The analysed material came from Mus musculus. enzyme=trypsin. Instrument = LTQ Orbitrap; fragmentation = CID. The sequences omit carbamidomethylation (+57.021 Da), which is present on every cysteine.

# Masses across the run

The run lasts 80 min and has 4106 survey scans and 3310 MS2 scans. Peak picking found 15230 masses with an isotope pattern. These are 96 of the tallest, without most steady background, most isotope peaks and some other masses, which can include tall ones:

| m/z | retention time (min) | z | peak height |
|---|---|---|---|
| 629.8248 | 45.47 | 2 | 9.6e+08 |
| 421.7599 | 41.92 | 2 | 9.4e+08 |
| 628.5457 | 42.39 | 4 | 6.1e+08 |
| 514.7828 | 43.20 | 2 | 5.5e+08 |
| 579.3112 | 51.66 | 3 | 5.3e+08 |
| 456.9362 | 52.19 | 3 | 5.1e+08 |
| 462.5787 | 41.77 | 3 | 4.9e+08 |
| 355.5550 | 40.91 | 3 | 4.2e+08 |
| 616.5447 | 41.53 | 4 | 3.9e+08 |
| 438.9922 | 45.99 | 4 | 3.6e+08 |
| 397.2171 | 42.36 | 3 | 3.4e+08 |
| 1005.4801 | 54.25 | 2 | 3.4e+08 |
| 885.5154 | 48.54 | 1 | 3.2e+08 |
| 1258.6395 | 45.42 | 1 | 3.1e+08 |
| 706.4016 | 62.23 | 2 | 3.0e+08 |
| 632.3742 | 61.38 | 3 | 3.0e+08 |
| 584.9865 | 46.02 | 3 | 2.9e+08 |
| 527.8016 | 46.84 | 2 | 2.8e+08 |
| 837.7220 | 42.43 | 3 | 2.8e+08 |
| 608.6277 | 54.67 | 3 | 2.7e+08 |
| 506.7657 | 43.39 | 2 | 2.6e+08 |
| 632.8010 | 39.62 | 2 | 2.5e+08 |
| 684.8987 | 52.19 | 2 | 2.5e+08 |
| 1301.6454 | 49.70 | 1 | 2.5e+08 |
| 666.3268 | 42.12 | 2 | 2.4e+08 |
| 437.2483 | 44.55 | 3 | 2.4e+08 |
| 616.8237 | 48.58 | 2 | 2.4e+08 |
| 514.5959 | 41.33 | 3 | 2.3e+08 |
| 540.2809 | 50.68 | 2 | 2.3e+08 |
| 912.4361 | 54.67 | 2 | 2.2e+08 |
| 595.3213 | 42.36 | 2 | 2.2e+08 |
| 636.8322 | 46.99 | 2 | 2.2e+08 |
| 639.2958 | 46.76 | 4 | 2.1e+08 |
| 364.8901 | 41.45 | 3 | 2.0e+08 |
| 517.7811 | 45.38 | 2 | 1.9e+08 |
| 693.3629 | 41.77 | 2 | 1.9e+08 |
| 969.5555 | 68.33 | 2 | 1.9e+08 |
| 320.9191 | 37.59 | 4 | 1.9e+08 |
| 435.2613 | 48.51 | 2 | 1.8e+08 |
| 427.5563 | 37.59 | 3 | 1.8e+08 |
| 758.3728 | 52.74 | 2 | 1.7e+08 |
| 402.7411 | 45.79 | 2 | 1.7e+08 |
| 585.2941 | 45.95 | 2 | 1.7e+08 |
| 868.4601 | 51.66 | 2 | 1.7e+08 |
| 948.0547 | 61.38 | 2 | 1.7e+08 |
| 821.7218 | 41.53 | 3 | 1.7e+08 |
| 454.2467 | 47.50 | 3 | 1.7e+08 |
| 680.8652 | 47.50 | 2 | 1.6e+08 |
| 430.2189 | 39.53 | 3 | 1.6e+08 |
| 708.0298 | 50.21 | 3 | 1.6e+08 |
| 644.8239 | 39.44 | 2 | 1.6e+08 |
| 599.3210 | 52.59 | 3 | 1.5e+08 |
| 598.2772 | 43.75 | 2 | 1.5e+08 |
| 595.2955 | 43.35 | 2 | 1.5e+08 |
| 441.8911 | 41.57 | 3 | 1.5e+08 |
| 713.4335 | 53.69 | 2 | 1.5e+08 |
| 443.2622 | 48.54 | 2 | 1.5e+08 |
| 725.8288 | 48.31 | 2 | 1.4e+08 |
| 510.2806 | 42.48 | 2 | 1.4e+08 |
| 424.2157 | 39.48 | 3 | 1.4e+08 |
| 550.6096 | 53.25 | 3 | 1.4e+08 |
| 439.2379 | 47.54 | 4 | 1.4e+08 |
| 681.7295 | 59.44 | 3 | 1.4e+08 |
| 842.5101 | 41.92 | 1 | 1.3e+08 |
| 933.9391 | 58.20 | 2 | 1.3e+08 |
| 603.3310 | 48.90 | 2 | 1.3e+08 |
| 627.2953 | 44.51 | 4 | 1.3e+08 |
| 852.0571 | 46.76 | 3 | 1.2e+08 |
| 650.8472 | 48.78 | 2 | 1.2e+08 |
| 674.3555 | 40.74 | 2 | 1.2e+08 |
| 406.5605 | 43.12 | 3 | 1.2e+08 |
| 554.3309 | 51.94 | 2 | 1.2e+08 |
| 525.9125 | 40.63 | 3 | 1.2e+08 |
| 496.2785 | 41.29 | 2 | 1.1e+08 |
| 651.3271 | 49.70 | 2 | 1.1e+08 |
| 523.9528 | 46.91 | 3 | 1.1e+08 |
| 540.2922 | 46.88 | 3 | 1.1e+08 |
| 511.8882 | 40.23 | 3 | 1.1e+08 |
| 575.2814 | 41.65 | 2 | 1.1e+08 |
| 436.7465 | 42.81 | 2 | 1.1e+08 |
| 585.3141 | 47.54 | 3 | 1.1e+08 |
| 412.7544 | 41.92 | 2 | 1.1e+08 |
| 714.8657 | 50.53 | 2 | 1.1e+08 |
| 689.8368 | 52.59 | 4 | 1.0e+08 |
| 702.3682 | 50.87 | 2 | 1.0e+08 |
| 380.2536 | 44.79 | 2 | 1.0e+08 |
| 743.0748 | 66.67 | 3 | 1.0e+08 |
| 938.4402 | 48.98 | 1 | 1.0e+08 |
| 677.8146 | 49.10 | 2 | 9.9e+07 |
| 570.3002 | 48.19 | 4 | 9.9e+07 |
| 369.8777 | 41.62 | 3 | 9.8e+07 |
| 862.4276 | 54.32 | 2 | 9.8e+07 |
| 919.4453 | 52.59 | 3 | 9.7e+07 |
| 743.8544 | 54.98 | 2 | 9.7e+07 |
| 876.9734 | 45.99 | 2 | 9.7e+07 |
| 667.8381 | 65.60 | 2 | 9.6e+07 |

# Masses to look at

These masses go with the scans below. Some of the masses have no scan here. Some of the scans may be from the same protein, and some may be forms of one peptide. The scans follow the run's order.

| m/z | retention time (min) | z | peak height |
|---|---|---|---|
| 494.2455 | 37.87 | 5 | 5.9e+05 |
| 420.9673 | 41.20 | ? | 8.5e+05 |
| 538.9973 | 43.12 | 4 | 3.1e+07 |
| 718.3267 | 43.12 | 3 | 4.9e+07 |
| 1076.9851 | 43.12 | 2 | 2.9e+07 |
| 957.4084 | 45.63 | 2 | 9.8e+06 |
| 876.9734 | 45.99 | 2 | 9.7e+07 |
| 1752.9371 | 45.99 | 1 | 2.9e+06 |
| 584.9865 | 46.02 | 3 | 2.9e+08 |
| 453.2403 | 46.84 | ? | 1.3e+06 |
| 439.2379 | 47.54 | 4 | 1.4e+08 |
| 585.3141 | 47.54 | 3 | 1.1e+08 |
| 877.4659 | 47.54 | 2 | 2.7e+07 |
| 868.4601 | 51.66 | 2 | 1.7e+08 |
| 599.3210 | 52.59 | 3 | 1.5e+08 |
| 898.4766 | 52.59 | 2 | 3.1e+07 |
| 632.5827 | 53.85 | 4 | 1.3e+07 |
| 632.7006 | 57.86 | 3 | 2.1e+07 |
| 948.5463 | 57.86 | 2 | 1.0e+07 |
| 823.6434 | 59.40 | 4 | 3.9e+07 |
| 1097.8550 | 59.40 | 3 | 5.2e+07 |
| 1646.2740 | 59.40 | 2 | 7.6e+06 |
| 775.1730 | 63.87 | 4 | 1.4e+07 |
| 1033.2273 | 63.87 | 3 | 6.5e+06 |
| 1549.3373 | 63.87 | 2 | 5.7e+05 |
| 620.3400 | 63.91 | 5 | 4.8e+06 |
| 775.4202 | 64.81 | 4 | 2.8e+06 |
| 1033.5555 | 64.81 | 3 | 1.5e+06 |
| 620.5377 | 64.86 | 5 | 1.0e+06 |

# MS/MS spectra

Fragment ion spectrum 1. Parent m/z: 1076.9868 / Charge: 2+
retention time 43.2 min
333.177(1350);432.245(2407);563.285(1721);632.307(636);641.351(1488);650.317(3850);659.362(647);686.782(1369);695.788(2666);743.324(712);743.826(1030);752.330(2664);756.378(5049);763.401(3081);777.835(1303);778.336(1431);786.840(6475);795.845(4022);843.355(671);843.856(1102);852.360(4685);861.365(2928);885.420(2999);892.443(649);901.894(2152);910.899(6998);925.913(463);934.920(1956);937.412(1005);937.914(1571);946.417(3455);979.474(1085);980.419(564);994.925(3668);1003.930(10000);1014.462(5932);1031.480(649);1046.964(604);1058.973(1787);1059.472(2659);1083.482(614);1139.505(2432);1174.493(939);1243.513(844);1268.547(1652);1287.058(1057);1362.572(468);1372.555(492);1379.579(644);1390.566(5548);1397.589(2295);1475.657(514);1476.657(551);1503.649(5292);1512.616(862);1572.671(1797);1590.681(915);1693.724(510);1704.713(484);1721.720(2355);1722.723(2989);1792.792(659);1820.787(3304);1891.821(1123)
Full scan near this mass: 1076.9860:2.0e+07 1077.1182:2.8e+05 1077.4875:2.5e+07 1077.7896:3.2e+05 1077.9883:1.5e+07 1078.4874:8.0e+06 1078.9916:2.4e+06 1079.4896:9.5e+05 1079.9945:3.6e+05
Best match: FHTVRDEECSELSMVADK [confident, 98%]
Annotated peaks: {"333.177": "y3+", "432.245": "y4+", "563.285": "y5+", "632.307": "y6-H2O+", "641.351": "b5+", "650.317": "y6+", "686.782": "b11-H2O++", "695.788": "b11++", "743.324": "b12-H2O++", "743.826": "b12-H2O++ iso1", "752.330": "b12++", "756.378": "b6+", "763.401": "y7+", "786.840": "b13-H2O++", "795.845": "b13++", "852.360": "b14-H2O++", "861.365": "b14++", "885.420": "b7+", "892.443": "y8+", "901.894": "b15-H2O++", "910.899": "b15++", "925.913": "y16-H2O++", "934.920": "y16++", "937.412": "b16-H2O++", "937.914": "b16-H2O++ iso1", "946.417": "b16++", "979.474": "y9+", "994.925": "b17-H2O++", "1003.930": "b17++", "1014.462": "b8+", "1139.505": "y10+", "1174.493": "b9+", "1243.513": "b10-H2O+", "1268.547": "y11+", "1362.572": "a11+", "1372.555": "b11-H2O+", "1379.579": "y12-H2O+", "1390.566": "b11+", "1397.589": "y12+", "1475.657": "a12+", "1476.657": "a12+ iso1", "1503.649": "b12+", "1512.616": "y13+", "1572.671": "b13-H2O+", "1590.681": "b13+", "1693.724": "a14+", "1721.720": "b14+", "1722.723": "b14+ iso1", "1792.792": "a15+", "1820.787": "b15+", "1891.821": "b16+"}

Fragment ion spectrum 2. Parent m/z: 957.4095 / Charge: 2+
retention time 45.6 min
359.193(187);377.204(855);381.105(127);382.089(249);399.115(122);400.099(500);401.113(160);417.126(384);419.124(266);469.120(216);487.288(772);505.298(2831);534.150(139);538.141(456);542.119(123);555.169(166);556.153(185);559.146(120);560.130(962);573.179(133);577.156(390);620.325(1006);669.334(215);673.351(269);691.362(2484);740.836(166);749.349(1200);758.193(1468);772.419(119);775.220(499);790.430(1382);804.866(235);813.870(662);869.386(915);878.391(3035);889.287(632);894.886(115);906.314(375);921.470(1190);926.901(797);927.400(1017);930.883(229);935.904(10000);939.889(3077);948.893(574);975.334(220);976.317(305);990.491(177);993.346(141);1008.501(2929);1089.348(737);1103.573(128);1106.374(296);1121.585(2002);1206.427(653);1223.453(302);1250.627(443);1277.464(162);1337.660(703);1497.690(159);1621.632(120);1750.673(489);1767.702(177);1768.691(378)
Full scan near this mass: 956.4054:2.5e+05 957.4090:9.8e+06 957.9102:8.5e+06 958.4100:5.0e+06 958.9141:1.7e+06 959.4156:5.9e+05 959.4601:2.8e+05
Best match: (carb)-DEECSELSMVADKTEK [possible, 45%]
Annotated peaks: {"359.193": "y3-H2O+", "377.204": "y3+", "399.115": "b3-H2O+", "401.113": "int. EEC-H2O", "417.126": "b3+", "419.124": "int. EEC", "487.288": "y4-H2O+", "505.298": "y4+", "559.146": "b4-H2O+", "577.156": "b4+", "620.325": "y5+", "669.334": "y12++", "673.351": "y6-H2O+", "691.362": "y6+", "740.836": "y13-NH3++", "749.349": "y13++", "772.419": "y7-H2O+", "775.220": "b6-H2O+", "790.430": "y7+", "804.866": "y14-H2O++", "813.870": "y14++", "869.386": "y15-H2O++", "878.391": "y15++", "906.314": "b7+", "921.470": "y8+", "948.893": "precursor-NH3++", "975.334": "b8-H2O+", "990.491": "y9-H2O+", "993.346": "b8+", "1008.501": "y9+", "1103.573": "y10-H2O+", "1106.374": "b9-H2O+", "1121.585": "y10+", "1223.453": "b10+", "1250.627": "y11+", "1337.660": "y12+", "1497.690": "y13+", "1621.632": "b14-NH3+", "1750.673": "b15-NH3+", "1767.702": "b15+"}

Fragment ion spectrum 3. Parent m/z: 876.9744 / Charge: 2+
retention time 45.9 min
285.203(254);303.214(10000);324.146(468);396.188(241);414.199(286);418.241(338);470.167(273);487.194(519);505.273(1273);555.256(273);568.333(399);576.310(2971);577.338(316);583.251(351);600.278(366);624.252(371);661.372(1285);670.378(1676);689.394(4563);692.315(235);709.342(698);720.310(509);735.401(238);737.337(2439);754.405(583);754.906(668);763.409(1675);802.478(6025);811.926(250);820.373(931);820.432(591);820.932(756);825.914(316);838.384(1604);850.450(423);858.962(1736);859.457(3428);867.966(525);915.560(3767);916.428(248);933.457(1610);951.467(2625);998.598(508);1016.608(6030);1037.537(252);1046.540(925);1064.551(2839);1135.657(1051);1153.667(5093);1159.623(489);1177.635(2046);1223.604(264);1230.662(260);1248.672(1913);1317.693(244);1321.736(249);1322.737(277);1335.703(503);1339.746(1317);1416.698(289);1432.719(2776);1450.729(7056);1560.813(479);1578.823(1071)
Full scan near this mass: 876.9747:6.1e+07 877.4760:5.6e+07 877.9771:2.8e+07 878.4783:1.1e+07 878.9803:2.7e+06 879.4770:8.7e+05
Best match: INGEWHTIILASDKR [confident, 99%]
Annotated peaks: {"285.203": "y2-H2O+", "303.214": "y2+", "324.146": "int. WH", "396.188": "b4-H2O+", "414.199": "b4+", "418.241": "y3+", "487.194": "int. NGEW", "505.273": "y4+", "568.333": "y10-H2O++", "576.310": "y5+", "577.338": "y10++", "583.251": "b5-NH3+", "600.278": "b5+", "661.372": "y11-H2O++", "670.378": "y11++", "689.394": "y6+", "709.342": "a6+", "720.310": "b6-NH3+", "737.337": "b6+", "754.405": "y13-H2O++", "754.906": "y13-H2O++ iso1", "763.409": "y13++", "802.478": "y7+", "820.373": "b7-H2O+", "820.432": "y14++", "820.932": "y14++ iso1", "838.384": "b7+", "867.966": "precursor-H2O++", "915.560": "y8+", "933.457": "b8-H2O+", "951.467": "b8+", "998.598": "y9-H2O+", "1016.608": "y9+", "1046.540": "b9-H2O+", "1064.551": "b9+", "1135.657": "y10-H2O+", "1153.667": "y10+", "1159.623": "b10-H2O+", "1177.635": "b10+", "1230.662": "b11-H2O+", "1248.672": "b11+", "1317.693": "b12-H2O+", "1321.736": "y11-H2O+", "1322.737": "y11-H2O+ iso1", "1335.703": "b12+", "1339.746": "y11+", "1432.719": "b13-H2O+", "1450.729": "b13+", "1560.813": "b14-H2O+", "1578.823": "b14+"}

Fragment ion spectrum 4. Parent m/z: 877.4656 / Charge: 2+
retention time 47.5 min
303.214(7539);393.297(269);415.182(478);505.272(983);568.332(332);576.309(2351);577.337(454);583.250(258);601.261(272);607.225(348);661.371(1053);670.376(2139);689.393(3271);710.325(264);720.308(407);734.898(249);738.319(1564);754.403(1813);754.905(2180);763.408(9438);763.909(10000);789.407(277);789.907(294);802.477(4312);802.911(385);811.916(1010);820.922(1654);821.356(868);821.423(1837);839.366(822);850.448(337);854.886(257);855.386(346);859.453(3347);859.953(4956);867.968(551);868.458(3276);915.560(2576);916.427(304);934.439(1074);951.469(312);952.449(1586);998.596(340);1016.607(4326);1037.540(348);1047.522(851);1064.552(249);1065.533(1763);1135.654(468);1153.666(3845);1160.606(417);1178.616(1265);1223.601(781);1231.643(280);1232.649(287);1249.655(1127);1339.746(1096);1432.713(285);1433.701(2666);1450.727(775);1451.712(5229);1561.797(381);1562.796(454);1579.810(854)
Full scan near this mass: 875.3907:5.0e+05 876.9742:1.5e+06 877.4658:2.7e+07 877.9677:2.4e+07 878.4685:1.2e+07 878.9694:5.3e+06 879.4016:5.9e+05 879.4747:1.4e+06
Compared with scan 3, this peptide measures about 0.98 Da heavier. Shared peaks include scan 3's y7+, y8+, y9+, y10+, y10++, y11+, y11++ and y13++. Moved by the same mass: that scan's b4+ to 415.182, b5+ to 601.261, b6+ to 738.319, b7+ to 839.366, b8+ to 952.449.
Best match: IN(deam)GEWHTIILASDKR [confident, 99%]
Annotated peaks: {"303.214": "y2+", "415.182": "b4+", "505.272": "y4+", "568.332": "y10-H2O++", "576.309": "y5+", "577.337": "y10++", "583.250": "b5-H2O+", "601.261": "b5+", "661.371": "y11-H2O++", "670.376": "y11++", "689.393": "y6+", "710.325": "a6+", "720.308": "b6-H2O+", "734.898": "y12++", "738.319": "b6+", "754.403": "y13-H2O++", "754.905": "y13-H2O++ iso1", "763.408": "y13++", "763.909": "y13++ iso1", "802.477": "y7+", "811.916": "y14-H2O++", "820.922": "y14++", "821.356": "b7-H2O+", "821.423": "y14++ iso1", "839.366": "b7+", "868.458": "precursor-H2O++", "915.560": "y8+", "934.439": "b8-H2O+", "952.449": "b8+", "998.596": "y9-H2O+", "1016.607": "y9+", "1037.540": "a9+", "1047.522": "b9-H2O+", "1065.533": "b9+", "1135.654": "y10-H2O+", "1153.666": "y10+", "1160.606": "b10-H2O+", "1178.616": "b10+", "1231.643": "b11-H2O+", "1232.649": "b11-H2O+ iso1", "1249.655": "b11+", "1339.746": "y11+", "1433.701": "b13-H2O+", "1451.712": "b13+", "1561.797": "b14-H2O+", "1562.796": "b14-H2O+ iso1", "1579.810": "b14+"}

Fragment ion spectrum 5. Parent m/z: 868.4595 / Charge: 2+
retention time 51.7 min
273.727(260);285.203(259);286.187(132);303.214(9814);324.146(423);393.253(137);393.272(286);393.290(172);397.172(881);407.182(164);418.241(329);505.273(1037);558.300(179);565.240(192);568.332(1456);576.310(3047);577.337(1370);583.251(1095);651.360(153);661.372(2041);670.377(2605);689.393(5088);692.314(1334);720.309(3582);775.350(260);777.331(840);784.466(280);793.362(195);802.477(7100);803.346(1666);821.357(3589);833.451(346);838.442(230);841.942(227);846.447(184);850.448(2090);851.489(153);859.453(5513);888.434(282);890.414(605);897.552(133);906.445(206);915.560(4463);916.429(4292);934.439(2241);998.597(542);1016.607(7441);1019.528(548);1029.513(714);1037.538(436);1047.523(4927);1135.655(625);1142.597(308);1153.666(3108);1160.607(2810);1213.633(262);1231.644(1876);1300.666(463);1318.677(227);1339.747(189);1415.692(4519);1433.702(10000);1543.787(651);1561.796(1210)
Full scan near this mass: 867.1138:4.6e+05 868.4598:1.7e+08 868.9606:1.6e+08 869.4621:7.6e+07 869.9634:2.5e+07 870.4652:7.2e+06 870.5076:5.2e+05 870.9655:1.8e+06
Compared with scan 3, the neutral mass is about 17.03 Da lighter. The peaks in common include scan 3's y6+, y7+, y8+, y9+, y10+, y10++, y11+ and y11++. Shifted by that mass: that scan's b4+ to 397.172, b5+ to 583.251, b6+ to 720.309, b7+ to 821.357, b8+ to 934.439.
Best match: IN(-nh3)GEWHTIILASDKR [likely, 70%]
Annotated peaks: {"285.203": "y2-H2O+", "286.187": "y2-NH3+", "303.214": "y2+", "324.146": "int. WH", "397.172": "b4+", "418.241": "y3+", "505.273": "y4+", "558.300": "y5-H2O+", "565.240": "b5-H2O+", "568.332": "y10-H2O++", "576.310": "y5+", "577.337": "y10++", "583.251": "b5+", "661.372": "y11-H2O++", "670.377": "y11++", "689.393": "y6+", "692.314": "a6+", "720.309": "b6+", "784.466": "y7-H2O+", "793.362": "a7+", "802.477": "y7+", "803.346": "b7-H2O+", "821.357": "b7+", "859.453": "precursor-H2O++", "897.552": "y8-H2O+", "906.445": "a8+", "915.560": "y8+", "916.429": "b8-H2O+", "934.439": "b8+", "998.597": "y9-H2O+", "1016.607": "y9+", "1019.528": "a9+", "1029.513": "b9-H2O+", "1047.523": "b9+", "1135.655": "y10-H2O+", "1142.597": "b10-H2O+", "1153.666": "y10+", "1160.607": "b10+", "1213.633": "b11-H2O+", "1231.644": "b11+", "1300.666": "b12-H2O+", "1318.677": "b12+", "1339.747": "y11+", "1415.692": "b13-H2O+", "1433.702": "b13+", "1543.787": "b14-H2O+", "1561.796": "b14+"}

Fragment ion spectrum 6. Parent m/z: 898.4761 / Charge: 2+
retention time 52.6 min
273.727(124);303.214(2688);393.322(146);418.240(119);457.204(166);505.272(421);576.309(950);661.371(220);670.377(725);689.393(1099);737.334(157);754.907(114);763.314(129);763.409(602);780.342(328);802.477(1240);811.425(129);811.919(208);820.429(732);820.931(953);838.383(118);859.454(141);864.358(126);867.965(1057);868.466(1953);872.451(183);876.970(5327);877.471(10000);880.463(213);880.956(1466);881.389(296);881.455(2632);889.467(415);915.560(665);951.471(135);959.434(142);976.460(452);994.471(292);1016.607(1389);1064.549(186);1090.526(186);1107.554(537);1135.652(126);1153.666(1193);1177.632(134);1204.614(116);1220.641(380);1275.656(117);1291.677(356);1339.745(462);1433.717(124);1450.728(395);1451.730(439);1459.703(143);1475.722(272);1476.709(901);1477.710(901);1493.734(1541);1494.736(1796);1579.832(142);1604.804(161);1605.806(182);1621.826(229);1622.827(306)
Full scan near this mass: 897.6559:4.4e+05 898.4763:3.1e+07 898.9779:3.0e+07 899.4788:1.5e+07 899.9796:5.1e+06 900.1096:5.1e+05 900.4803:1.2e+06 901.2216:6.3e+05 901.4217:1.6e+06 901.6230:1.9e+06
Against scan 3, the neutral mass is about 43.00 Da heavier. Shared peaks include that scan's y7+, y8+, y9+, y10+, y11+, y11++, y13++ and y14++. Moved by the same mass: scan 3's b4+ to 457.204, b6+ to 780.342, b7+ to 881.389, b8+ to 994.471, b9+ to 1107.554.
Best match: (carb)-INGEWHTIILASDKR [probable, 85%]
Annotated peaks: {"303.214": "y2+", "418.240": "y3+", "457.204": "b4+", "505.272": "y4+", "576.309": "y5+", "661.371": "y11-H2O++", "670.377": "y11++", "689.393": "y6+", "763.314": "b6-NH3+", "763.409": "y13++", "780.342": "b6+", "802.477": "y7+", "811.425": "b14++", "811.919": "y14-NH3++", "820.429": "y14++", "820.931": "y14++ iso1", "864.358": "b7-NH3+", "881.389": "b7+", "889.467": "precursor-H2O++", "915.560": "y8+", "976.460": "b8-H2O+", "994.471": "b8+", "1016.607": "y9+", "1090.526": "b9-NH3+", "1107.554": "b9+", "1135.652": "y10-H2O+", "1153.666": "y10+", "1220.641": "b10+", "1291.677": "b11+", "1339.745": "y11+", "1475.722": "b13-H2O+", "1476.709": "b13-NH3+", "1477.710": "b13-NH3+ iso1", "1493.734": "b13+", "1494.736": "b13+ iso1", "1604.804": "b14-NH3+", "1605.806": "b14-NH3+ iso1", "1621.826": "b14+", "1622.827": "y14-NH3+"}

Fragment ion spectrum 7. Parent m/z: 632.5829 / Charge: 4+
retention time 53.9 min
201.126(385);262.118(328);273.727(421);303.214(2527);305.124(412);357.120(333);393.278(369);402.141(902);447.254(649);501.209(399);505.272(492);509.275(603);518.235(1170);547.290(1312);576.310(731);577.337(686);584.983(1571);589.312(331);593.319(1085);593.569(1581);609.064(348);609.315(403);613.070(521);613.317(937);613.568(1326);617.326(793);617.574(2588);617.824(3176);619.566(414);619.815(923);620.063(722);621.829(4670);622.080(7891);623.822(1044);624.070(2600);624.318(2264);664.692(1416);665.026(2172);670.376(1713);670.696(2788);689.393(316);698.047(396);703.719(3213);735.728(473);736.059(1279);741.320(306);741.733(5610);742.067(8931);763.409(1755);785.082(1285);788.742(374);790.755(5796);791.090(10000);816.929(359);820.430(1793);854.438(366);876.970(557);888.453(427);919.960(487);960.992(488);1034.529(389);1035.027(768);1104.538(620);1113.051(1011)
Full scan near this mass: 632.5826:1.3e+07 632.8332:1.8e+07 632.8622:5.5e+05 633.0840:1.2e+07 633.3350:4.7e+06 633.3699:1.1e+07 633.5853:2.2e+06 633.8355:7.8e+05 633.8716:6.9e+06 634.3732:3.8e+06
Best match: (carb)-NFNVEKINGEWHTIILASDKR [unlikely, 25%]
Annotated peaks: {"303.214": "y2+", "305.124": "b2+", "402.141": "b3-NH3+", "447.254": "y11+++", "501.209": "b4-NH3+", "505.272": "y4+", "509.275": "y13+++", "518.235": "b4+", "547.290": "y14+++", "576.310": "y5+", "577.337": "y10++", "584.983": "y15+++", "593.319": "y20++++", "593.569": "y20++++ iso1", "670.376": "y11++", "670.696": "y17+++", "689.393": "y6+", "703.719": "y18+++", "741.733": "y19+++", "742.067": "y19+++ iso1", "763.409": "y13++", "790.755": "y20+++", "791.090": "y20+++ iso1", "820.430": "y14++", "876.970": "y15++", "888.453": "b7+", "919.960": "b15++", "1104.538": "b19-NH3++", "1113.051": "b19++"}

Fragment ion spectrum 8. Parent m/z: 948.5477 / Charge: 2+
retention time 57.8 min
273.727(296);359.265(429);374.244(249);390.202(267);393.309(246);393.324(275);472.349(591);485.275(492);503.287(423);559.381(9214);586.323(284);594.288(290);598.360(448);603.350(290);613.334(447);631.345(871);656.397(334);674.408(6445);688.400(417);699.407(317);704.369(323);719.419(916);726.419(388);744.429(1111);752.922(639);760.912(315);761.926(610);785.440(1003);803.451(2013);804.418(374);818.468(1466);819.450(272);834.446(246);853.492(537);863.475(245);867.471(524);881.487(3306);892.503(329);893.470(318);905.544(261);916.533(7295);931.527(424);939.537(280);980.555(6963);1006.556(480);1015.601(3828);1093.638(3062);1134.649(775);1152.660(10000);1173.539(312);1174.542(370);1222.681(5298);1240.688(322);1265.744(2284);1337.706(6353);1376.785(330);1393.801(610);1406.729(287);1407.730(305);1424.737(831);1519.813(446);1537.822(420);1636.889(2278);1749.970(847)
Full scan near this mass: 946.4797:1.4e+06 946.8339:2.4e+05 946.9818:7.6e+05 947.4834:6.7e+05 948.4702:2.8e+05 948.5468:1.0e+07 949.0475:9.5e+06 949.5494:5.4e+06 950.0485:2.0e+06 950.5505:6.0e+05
Best match: LFLEQIHVLEN(deam)SLVLK [confident, 99%]
Annotated peaks: {"359.265": "y3+", "374.244": "b3+", "390.202": "int. FLE", "472.349": "y4+", "485.275": "b4-H2O+", "503.287": "b4+", "559.381": "y5+", "603.350": "a5+", "613.334": "b5-H2O+", "631.345": "b5+", "656.397": "y6-H2O+", "674.408": "y6+", "688.400": "y12-H2O++", "726.419": "b6-H2O+", "744.429": "b6+", "752.922": "y13-H2O++", "761.926": "y13++", "785.440": "y7-H2O+", "803.451": "y7+", "818.468": "y14++", "853.492": "a7+", "863.475": "b7-H2O+", "881.487": "b7+", "916.533": "y8+", "939.537": "precursor-H2O++", "980.555": "b8+", "1015.601": "y9+", "1093.638": "b9+", "1134.649": "y10-H2O+", "1152.660": "y10+", "1222.681": "b10+", "1265.744": "y11+", "1337.706": "b11+", "1376.785": "y12-NH3+", "1393.801": "y12+", "1406.729": "b12-H2O+", "1407.730": "b12-H2O+ iso1", "1424.737": "b12+", "1519.813": "b13-H2O+", "1537.822": "b13+", "1636.889": "b14+", "1749.970": "b15+"}

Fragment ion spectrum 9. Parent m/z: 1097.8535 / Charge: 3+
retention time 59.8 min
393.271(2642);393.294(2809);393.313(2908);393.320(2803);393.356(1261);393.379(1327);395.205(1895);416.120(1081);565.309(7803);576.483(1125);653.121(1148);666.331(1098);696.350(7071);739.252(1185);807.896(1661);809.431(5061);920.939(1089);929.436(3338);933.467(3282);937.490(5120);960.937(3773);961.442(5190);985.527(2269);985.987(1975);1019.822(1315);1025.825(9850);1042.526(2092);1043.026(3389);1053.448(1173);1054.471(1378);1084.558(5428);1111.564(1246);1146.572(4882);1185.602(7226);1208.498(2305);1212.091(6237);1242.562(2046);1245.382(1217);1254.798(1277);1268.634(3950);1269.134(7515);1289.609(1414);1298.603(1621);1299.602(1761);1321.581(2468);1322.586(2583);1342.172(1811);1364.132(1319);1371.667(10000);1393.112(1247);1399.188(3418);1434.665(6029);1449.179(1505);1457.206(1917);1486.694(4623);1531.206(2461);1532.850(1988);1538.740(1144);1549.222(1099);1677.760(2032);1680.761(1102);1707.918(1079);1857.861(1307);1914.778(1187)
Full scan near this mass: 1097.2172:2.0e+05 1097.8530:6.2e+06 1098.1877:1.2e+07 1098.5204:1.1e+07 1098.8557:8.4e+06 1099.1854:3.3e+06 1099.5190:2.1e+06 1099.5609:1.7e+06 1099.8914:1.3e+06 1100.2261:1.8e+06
Best match: TDYDNFLMAHLINEKDGETFQLMGLYGR [confident, 99%]
Annotated peaks: {"395.205": "y3+", "565.309": "y5+", "696.350": "y6+", "739.252": "b6-NH3+", "807.896": "y14++", "809.431": "y7+", "920.939": "y16-NH3++", "929.436": "y16++", "937.490": "y8+", "960.937": "b16++", "961.442": "b16++ iso1", "985.987": "y17++", "1025.825": "y26+++", "1042.526": "y18++", "1043.026": "y18++ iso1", "1084.558": "y9+", "1146.572": "y20++", "1185.602": "y10+", "1208.498": "b10+", "1212.091": "y21++", "1268.634": "y22++", "1269.134": "y22++ iso1", "1289.609": "b22-H2O++", "1298.603": "b22++", "1321.581": "b11+", "1322.586": "b11+ iso1", "1342.172": "y23++", "1364.132": "b23++", "1371.667": "y12+", "1399.188": "y24++", "1434.665": "b12+", "1449.179": "b25++", "1486.694": "y13+", "1677.760": "b14+", "1857.861": "y16+"}

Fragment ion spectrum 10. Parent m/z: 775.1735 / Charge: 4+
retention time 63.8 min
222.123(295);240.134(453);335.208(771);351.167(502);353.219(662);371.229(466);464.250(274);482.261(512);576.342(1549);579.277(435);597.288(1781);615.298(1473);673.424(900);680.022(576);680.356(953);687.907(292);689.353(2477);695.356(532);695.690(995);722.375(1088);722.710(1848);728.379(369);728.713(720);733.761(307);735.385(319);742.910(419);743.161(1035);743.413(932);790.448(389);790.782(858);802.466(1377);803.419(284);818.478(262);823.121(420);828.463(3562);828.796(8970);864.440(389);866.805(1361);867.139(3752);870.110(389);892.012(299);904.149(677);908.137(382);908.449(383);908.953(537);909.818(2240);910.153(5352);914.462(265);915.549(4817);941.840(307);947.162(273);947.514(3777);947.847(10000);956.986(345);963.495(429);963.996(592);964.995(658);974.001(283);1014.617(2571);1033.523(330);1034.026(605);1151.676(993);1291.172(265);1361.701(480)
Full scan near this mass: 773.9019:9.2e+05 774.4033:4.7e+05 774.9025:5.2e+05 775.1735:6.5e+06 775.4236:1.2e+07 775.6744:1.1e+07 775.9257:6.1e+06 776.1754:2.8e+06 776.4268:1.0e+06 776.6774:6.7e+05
Best match: EKIEDNGNFRLFLEQIHVLENSLVLK [probable, 90%]
Annotated peaks: {"240.134": "b2-H2O+", "353.219": "b3-H2O+", "371.229": "b3+", "482.261": "b4-H2O+", "576.342": "y10++", "597.288": "b5-H2O+", "615.298": "b5+", "673.424": "y6+", "687.907": "y12-H2O++", "695.356": "b17+++", "695.690": "b17+++ iso1", "728.379": "b18+++", "728.713": "b18+++ iso1", "742.910": "y25++++", "743.161": "y25++++ iso1", "743.413": "y25++++ iso2", "790.448": "y20+++", "790.782": "y20+++ iso1", "802.466": "y7+", "828.463": "y21+++", "828.796": "y21+++ iso1", "866.805": "y22+++", "867.139": "y22+++ iso1", "908.449": "b15-H2O++", "908.953": "b15-NH3++", "909.818": "y23+++", "910.153": "y23+++ iso1", "915.549": "y8+", "947.514": "y24+++", "947.847": "y24+++ iso1", "964.995": "b16-H2O++", "974.001": "b16++", "1014.617": "y9+", "1033.523": "b17-H2O++", "1034.026": "b17-NH3++", "1151.676": "y10+", "1361.701": "b23-NH3++"}

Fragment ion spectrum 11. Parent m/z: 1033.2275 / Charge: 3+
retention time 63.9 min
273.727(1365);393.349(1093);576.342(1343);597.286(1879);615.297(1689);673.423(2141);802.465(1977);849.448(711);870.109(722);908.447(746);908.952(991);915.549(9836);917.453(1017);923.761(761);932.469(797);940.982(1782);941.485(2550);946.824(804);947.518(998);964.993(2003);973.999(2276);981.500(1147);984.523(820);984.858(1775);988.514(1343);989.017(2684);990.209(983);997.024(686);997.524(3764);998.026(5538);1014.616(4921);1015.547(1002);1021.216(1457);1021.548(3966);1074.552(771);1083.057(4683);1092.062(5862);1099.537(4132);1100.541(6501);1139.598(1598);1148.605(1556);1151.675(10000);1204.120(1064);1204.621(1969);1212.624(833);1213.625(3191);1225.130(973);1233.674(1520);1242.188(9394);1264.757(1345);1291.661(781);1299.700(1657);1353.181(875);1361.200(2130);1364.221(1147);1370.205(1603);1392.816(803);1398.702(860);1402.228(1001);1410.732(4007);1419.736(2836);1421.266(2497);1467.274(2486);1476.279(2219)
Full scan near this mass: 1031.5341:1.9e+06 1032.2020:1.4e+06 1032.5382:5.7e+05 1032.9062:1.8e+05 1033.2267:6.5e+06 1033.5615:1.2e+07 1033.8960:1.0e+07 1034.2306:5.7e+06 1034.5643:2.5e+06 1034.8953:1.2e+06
The same neutral mass as scan 10, at another charge and at about the same time. Recurring here: that scan's b16++, y6+, y7+, y8+, y9+, y10+, y10++ and y24+++.
Best match: EKIEDNGNFRLFLEQIHVLENSLVLK [confident, 99%]
Annotated peaks: {"576.342": "y10++", "597.286": "b5-H2O+", "615.297": "b5+", "673.423": "y6+", "802.465": "y7+", "908.447": "b15-H2O++", "908.952": "b15-NH3++", "915.549": "y8+", "917.453": "b15++", "947.518": "y24+++", "964.993": "b16-H2O++", "973.999": "b16++", "990.209": "y25+++", "1014.616": "y9+", "1083.057": "b18-H2O++", "1092.062": "b18++", "1139.598": "b19-H2O++", "1148.605": "b19++", "1151.675": "y10+", "1204.120": "b20-H2O++", "1204.621": "b20-NH3++", "1233.674": "y21-NH3++", "1242.188": "y21++", "1264.757": "y11+", "1299.700": "y22++", "1361.200": "b23-H2O++", "1364.221": "y23++", "1370.205": "b23++", "1392.816": "y12+", "1410.732": "b24-H2O++", "1419.736": "b24++", "1467.274": "b25-H2O++", "1476.279": "b25++"}

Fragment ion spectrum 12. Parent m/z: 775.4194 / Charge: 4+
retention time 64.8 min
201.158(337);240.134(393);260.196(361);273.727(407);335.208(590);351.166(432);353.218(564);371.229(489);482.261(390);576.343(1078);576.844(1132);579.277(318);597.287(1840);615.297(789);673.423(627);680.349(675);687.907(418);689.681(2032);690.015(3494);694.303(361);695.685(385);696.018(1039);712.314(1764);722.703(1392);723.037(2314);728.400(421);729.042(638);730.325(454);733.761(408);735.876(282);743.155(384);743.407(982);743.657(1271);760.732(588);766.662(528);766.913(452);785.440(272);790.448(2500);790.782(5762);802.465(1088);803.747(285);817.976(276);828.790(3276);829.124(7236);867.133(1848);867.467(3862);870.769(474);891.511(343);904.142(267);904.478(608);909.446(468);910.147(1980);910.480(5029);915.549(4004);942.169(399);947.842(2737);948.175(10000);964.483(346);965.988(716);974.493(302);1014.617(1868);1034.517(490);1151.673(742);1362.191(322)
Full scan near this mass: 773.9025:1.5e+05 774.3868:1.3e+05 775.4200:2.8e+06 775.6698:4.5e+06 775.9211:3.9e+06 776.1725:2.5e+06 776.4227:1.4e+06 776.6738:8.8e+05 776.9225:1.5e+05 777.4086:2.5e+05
Against scan 10, this peptide measures about 0.98 Da heavier. Shared peaks include that scan's b5+, y6+, y7+, y8+, y9+, y10+, y10++ and y20+++. Moved by the same mass, divided by the ion's charge: that scan's b16++ to 974.493, b17+++ to 695.685, y21+++ to 828.790, y22+++ to 867.133, y23+++ to 910.147.
Best match: EKIEDN(deam)GNFRLFLEQIHVLENSLVLK [confident, 99%]
Annotated peaks: {"240.134": "b2-H2O+", "260.196": "y2+", "353.218": "b3-H2O+", "371.229": "b3+", "482.261": "b4-H2O+", "576.343": "y10++", "576.844": "y10++ iso1", "597.287": "b5-H2O+", "615.297": "b5+", "673.423": "y6+", "687.907": "y12-H2O++", "695.685": "b17+++", "712.314": "b6-H2O+", "730.325": "b6+", "743.155": "y25++++", "743.407": "y25++++ iso1", "743.657": "y25++++ iso2", "785.440": "y7-NH3+", "790.448": "y20+++", "790.782": "y20+++ iso1", "802.465": "y7+", "817.976": "y14++", "828.790": "y21+++", "829.124": "y21+++ iso1", "867.133": "y22+++", "867.467": "y22+++ iso1", "891.511": "y15++", "909.446": "b15-NH3++", "910.147": "y23+++", "910.480": "y23+++ iso1", "915.549": "y8+", "947.842": "y24+++", "965.988": "b16-NH3++", "974.493": "b16++", "1014.617": "y9+", "1034.517": "b17-NH3++", "1151.673": "y10+", "1362.191": "b23-NH3++"}

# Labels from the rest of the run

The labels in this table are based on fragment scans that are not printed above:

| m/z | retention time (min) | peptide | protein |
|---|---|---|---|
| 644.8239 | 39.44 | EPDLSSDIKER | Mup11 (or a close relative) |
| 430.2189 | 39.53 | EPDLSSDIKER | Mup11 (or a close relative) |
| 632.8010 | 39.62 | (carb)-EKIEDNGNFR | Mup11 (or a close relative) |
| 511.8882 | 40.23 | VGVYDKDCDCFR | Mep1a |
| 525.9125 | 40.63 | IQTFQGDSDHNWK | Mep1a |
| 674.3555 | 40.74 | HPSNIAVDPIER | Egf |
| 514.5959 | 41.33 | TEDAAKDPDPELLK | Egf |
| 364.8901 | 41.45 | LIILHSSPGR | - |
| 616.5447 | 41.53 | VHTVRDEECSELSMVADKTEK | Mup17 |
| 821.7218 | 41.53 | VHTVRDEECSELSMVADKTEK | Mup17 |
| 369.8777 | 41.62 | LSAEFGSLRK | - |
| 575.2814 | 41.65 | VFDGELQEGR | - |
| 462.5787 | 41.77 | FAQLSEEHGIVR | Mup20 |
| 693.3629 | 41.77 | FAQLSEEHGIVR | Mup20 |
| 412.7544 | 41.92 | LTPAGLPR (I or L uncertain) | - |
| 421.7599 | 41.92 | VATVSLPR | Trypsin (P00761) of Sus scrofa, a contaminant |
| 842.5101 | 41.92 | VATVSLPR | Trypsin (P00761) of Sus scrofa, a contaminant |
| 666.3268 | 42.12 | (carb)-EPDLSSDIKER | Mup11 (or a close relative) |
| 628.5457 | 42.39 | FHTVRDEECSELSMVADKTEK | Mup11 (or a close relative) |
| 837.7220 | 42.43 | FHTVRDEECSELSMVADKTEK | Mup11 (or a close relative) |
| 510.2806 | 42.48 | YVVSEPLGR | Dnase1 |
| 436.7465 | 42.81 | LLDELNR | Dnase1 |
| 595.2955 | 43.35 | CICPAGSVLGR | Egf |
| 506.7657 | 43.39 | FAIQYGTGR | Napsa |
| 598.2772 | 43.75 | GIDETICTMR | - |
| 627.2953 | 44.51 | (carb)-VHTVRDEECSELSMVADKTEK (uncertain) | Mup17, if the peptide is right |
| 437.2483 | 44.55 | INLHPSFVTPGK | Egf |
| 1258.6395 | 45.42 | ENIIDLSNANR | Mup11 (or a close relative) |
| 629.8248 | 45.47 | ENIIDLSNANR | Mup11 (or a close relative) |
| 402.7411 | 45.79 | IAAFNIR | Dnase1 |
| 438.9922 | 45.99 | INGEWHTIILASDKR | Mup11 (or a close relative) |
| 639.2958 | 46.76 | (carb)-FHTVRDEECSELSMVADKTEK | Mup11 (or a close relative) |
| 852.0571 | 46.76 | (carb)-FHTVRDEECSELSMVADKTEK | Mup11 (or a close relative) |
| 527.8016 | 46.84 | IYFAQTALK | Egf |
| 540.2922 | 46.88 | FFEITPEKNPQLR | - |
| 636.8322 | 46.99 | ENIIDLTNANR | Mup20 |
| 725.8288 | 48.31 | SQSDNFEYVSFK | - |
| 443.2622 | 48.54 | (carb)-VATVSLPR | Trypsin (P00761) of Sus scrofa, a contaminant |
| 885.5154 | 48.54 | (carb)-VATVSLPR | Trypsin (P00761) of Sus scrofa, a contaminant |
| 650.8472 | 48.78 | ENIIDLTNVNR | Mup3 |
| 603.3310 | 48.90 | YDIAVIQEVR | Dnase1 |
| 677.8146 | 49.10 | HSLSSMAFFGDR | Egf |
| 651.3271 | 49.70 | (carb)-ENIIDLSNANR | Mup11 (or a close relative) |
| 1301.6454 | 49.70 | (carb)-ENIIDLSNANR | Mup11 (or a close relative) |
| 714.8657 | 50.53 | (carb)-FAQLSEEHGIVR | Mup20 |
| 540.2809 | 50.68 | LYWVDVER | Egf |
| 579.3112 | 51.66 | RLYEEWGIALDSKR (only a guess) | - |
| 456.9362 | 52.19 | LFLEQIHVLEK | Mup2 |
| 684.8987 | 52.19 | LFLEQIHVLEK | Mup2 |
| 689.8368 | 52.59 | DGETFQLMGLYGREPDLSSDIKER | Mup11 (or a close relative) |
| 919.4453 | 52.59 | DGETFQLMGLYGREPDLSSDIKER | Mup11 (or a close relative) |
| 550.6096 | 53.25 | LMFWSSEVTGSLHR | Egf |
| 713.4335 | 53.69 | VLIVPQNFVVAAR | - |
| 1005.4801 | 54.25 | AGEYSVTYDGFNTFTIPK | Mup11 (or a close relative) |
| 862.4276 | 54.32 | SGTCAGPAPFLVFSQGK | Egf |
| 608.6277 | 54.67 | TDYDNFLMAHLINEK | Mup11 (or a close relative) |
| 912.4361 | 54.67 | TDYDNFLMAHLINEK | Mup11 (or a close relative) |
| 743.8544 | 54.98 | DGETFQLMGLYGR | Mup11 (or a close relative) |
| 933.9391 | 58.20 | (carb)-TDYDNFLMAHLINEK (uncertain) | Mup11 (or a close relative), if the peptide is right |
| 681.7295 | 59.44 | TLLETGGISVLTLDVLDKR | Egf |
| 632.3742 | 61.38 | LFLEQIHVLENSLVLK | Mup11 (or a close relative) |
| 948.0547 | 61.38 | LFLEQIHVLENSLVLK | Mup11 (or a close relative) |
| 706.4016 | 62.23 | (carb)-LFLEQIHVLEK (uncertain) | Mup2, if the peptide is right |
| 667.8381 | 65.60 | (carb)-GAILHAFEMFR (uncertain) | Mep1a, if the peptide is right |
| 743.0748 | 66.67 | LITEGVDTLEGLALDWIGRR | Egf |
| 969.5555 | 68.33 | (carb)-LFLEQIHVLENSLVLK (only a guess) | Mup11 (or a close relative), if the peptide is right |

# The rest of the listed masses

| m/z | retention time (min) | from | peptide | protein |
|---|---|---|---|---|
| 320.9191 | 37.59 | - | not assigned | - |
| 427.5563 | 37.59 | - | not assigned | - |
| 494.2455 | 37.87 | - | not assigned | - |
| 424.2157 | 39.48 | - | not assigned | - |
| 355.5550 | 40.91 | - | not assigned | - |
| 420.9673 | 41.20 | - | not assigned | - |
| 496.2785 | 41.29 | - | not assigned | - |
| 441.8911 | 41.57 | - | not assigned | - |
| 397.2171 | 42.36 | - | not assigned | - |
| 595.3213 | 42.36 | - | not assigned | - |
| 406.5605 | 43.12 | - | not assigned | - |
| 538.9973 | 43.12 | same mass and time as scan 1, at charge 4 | FHTVRDEECSELSMVADK | Mup11 (or a close relative) |
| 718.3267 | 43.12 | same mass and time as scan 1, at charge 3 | FHTVRDEECSELSMVADK | Mup11 (or a close relative) |
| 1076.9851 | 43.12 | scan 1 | FHTVRDEECSELSMVADK | Mup11 (or a close relative) |
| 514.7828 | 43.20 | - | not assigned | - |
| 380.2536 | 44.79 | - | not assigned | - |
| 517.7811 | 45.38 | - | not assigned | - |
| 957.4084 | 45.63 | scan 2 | (carb)-DEECSELSMVADKTEK (only a guess) | Mup11 (or a close relative), if the peptide is right |
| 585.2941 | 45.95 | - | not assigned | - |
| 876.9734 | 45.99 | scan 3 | INGEWHTIILASDKR | Mup11 (or a close relative) |
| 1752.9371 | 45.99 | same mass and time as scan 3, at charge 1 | INGEWHTIILASDKR | Mup11 (or a close relative) |
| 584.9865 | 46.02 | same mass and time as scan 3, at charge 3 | INGEWHTIILASDKR | Mup11 (or a close relative) |
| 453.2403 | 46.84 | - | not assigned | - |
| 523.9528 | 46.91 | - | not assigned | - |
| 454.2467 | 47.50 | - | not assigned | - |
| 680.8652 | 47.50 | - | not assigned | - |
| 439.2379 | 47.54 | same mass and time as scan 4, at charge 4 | IN(deam)GEWHTIILASDKR | Mup11 (or a close relative) |
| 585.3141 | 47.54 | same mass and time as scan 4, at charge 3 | IN(deam)GEWHTIILASDKR | Mup11 (or a close relative) |
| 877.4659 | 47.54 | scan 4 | IN(deam)GEWHTIILASDKR | Mup11 (or a close relative) |
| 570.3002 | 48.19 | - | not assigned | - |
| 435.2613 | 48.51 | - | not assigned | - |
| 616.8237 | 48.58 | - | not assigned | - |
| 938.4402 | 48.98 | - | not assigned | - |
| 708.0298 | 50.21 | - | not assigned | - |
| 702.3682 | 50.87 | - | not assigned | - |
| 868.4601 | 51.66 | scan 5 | IN(-nh3)GEWHTIILASDKR (uncertain) | Mup11 (or a close relative), if the peptide is right |
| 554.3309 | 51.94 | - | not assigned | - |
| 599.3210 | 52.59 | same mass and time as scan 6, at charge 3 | (carb)-INGEWHTIILASDKR | Mup11 (or a close relative) |
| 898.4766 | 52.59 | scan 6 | (carb)-INGEWHTIILASDKR | Mup11 (or a close relative) |
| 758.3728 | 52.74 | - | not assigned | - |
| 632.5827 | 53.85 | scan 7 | (carb)-NFNVEKINGEWHTIILASDKR (only a guess) | Mup11 (or a close relative), if the peptide is right |
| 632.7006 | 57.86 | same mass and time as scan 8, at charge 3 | LFLEQIHVLEN(deam)SLVLK | Mup11 (or a close relative) |
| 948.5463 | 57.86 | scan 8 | LFLEQIHVLEN(deam)SLVLK | Mup11 (or a close relative) |
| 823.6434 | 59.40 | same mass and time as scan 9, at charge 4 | TDYDNFLMAHLINEKDGETFQLMGLYGR | Mup11 (or a close relative) |
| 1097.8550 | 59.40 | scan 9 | TDYDNFLMAHLINEKDGETFQLMGLYGR | Mup11 (or a close relative) |
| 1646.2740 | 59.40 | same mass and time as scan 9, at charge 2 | TDYDNFLMAHLINEKDGETFQLMGLYGR | Mup11 (or a close relative) |
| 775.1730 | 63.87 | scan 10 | EKIEDNGNFRLFLEQIHVLENSLVLK | Mup11 (or a close relative) |
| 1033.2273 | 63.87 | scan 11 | EKIEDNGNFRLFLEQIHVLENSLVLK | Mup11 (or a close relative) |
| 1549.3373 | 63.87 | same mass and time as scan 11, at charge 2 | EKIEDNGNFRLFLEQIHVLENSLVLK | Mup11 (or a close relative) |
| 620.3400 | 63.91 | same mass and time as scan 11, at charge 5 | EKIEDNGNFRLFLEQIHVLENSLVLK | Mup11 (or a close relative) |
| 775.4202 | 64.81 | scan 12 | EKIEDN(deam)GNFRLFLEQIHVLENSLVLK | Mup11 (or a close relative) |
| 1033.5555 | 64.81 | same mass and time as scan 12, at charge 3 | EKIEDN(deam)GNFRLFLEQIHVLENSLVLK | Mup11 (or a close relative) |
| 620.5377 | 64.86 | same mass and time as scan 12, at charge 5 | EKIEDN(deam)GNFRLFLEQIHVLENSLVLK | Mup11 (or a close relative) |

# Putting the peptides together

- Scans 1, 3, 4, 6, 8, 9, 10, 11 and 12: 5 peptides of Major urinary protein 11 (Mup11, P04938). These scans cover residues 34-92 and 114-141 of its 181 residues. Each could also come from a close relative. Scans 2, 5 and 7 may belong here too.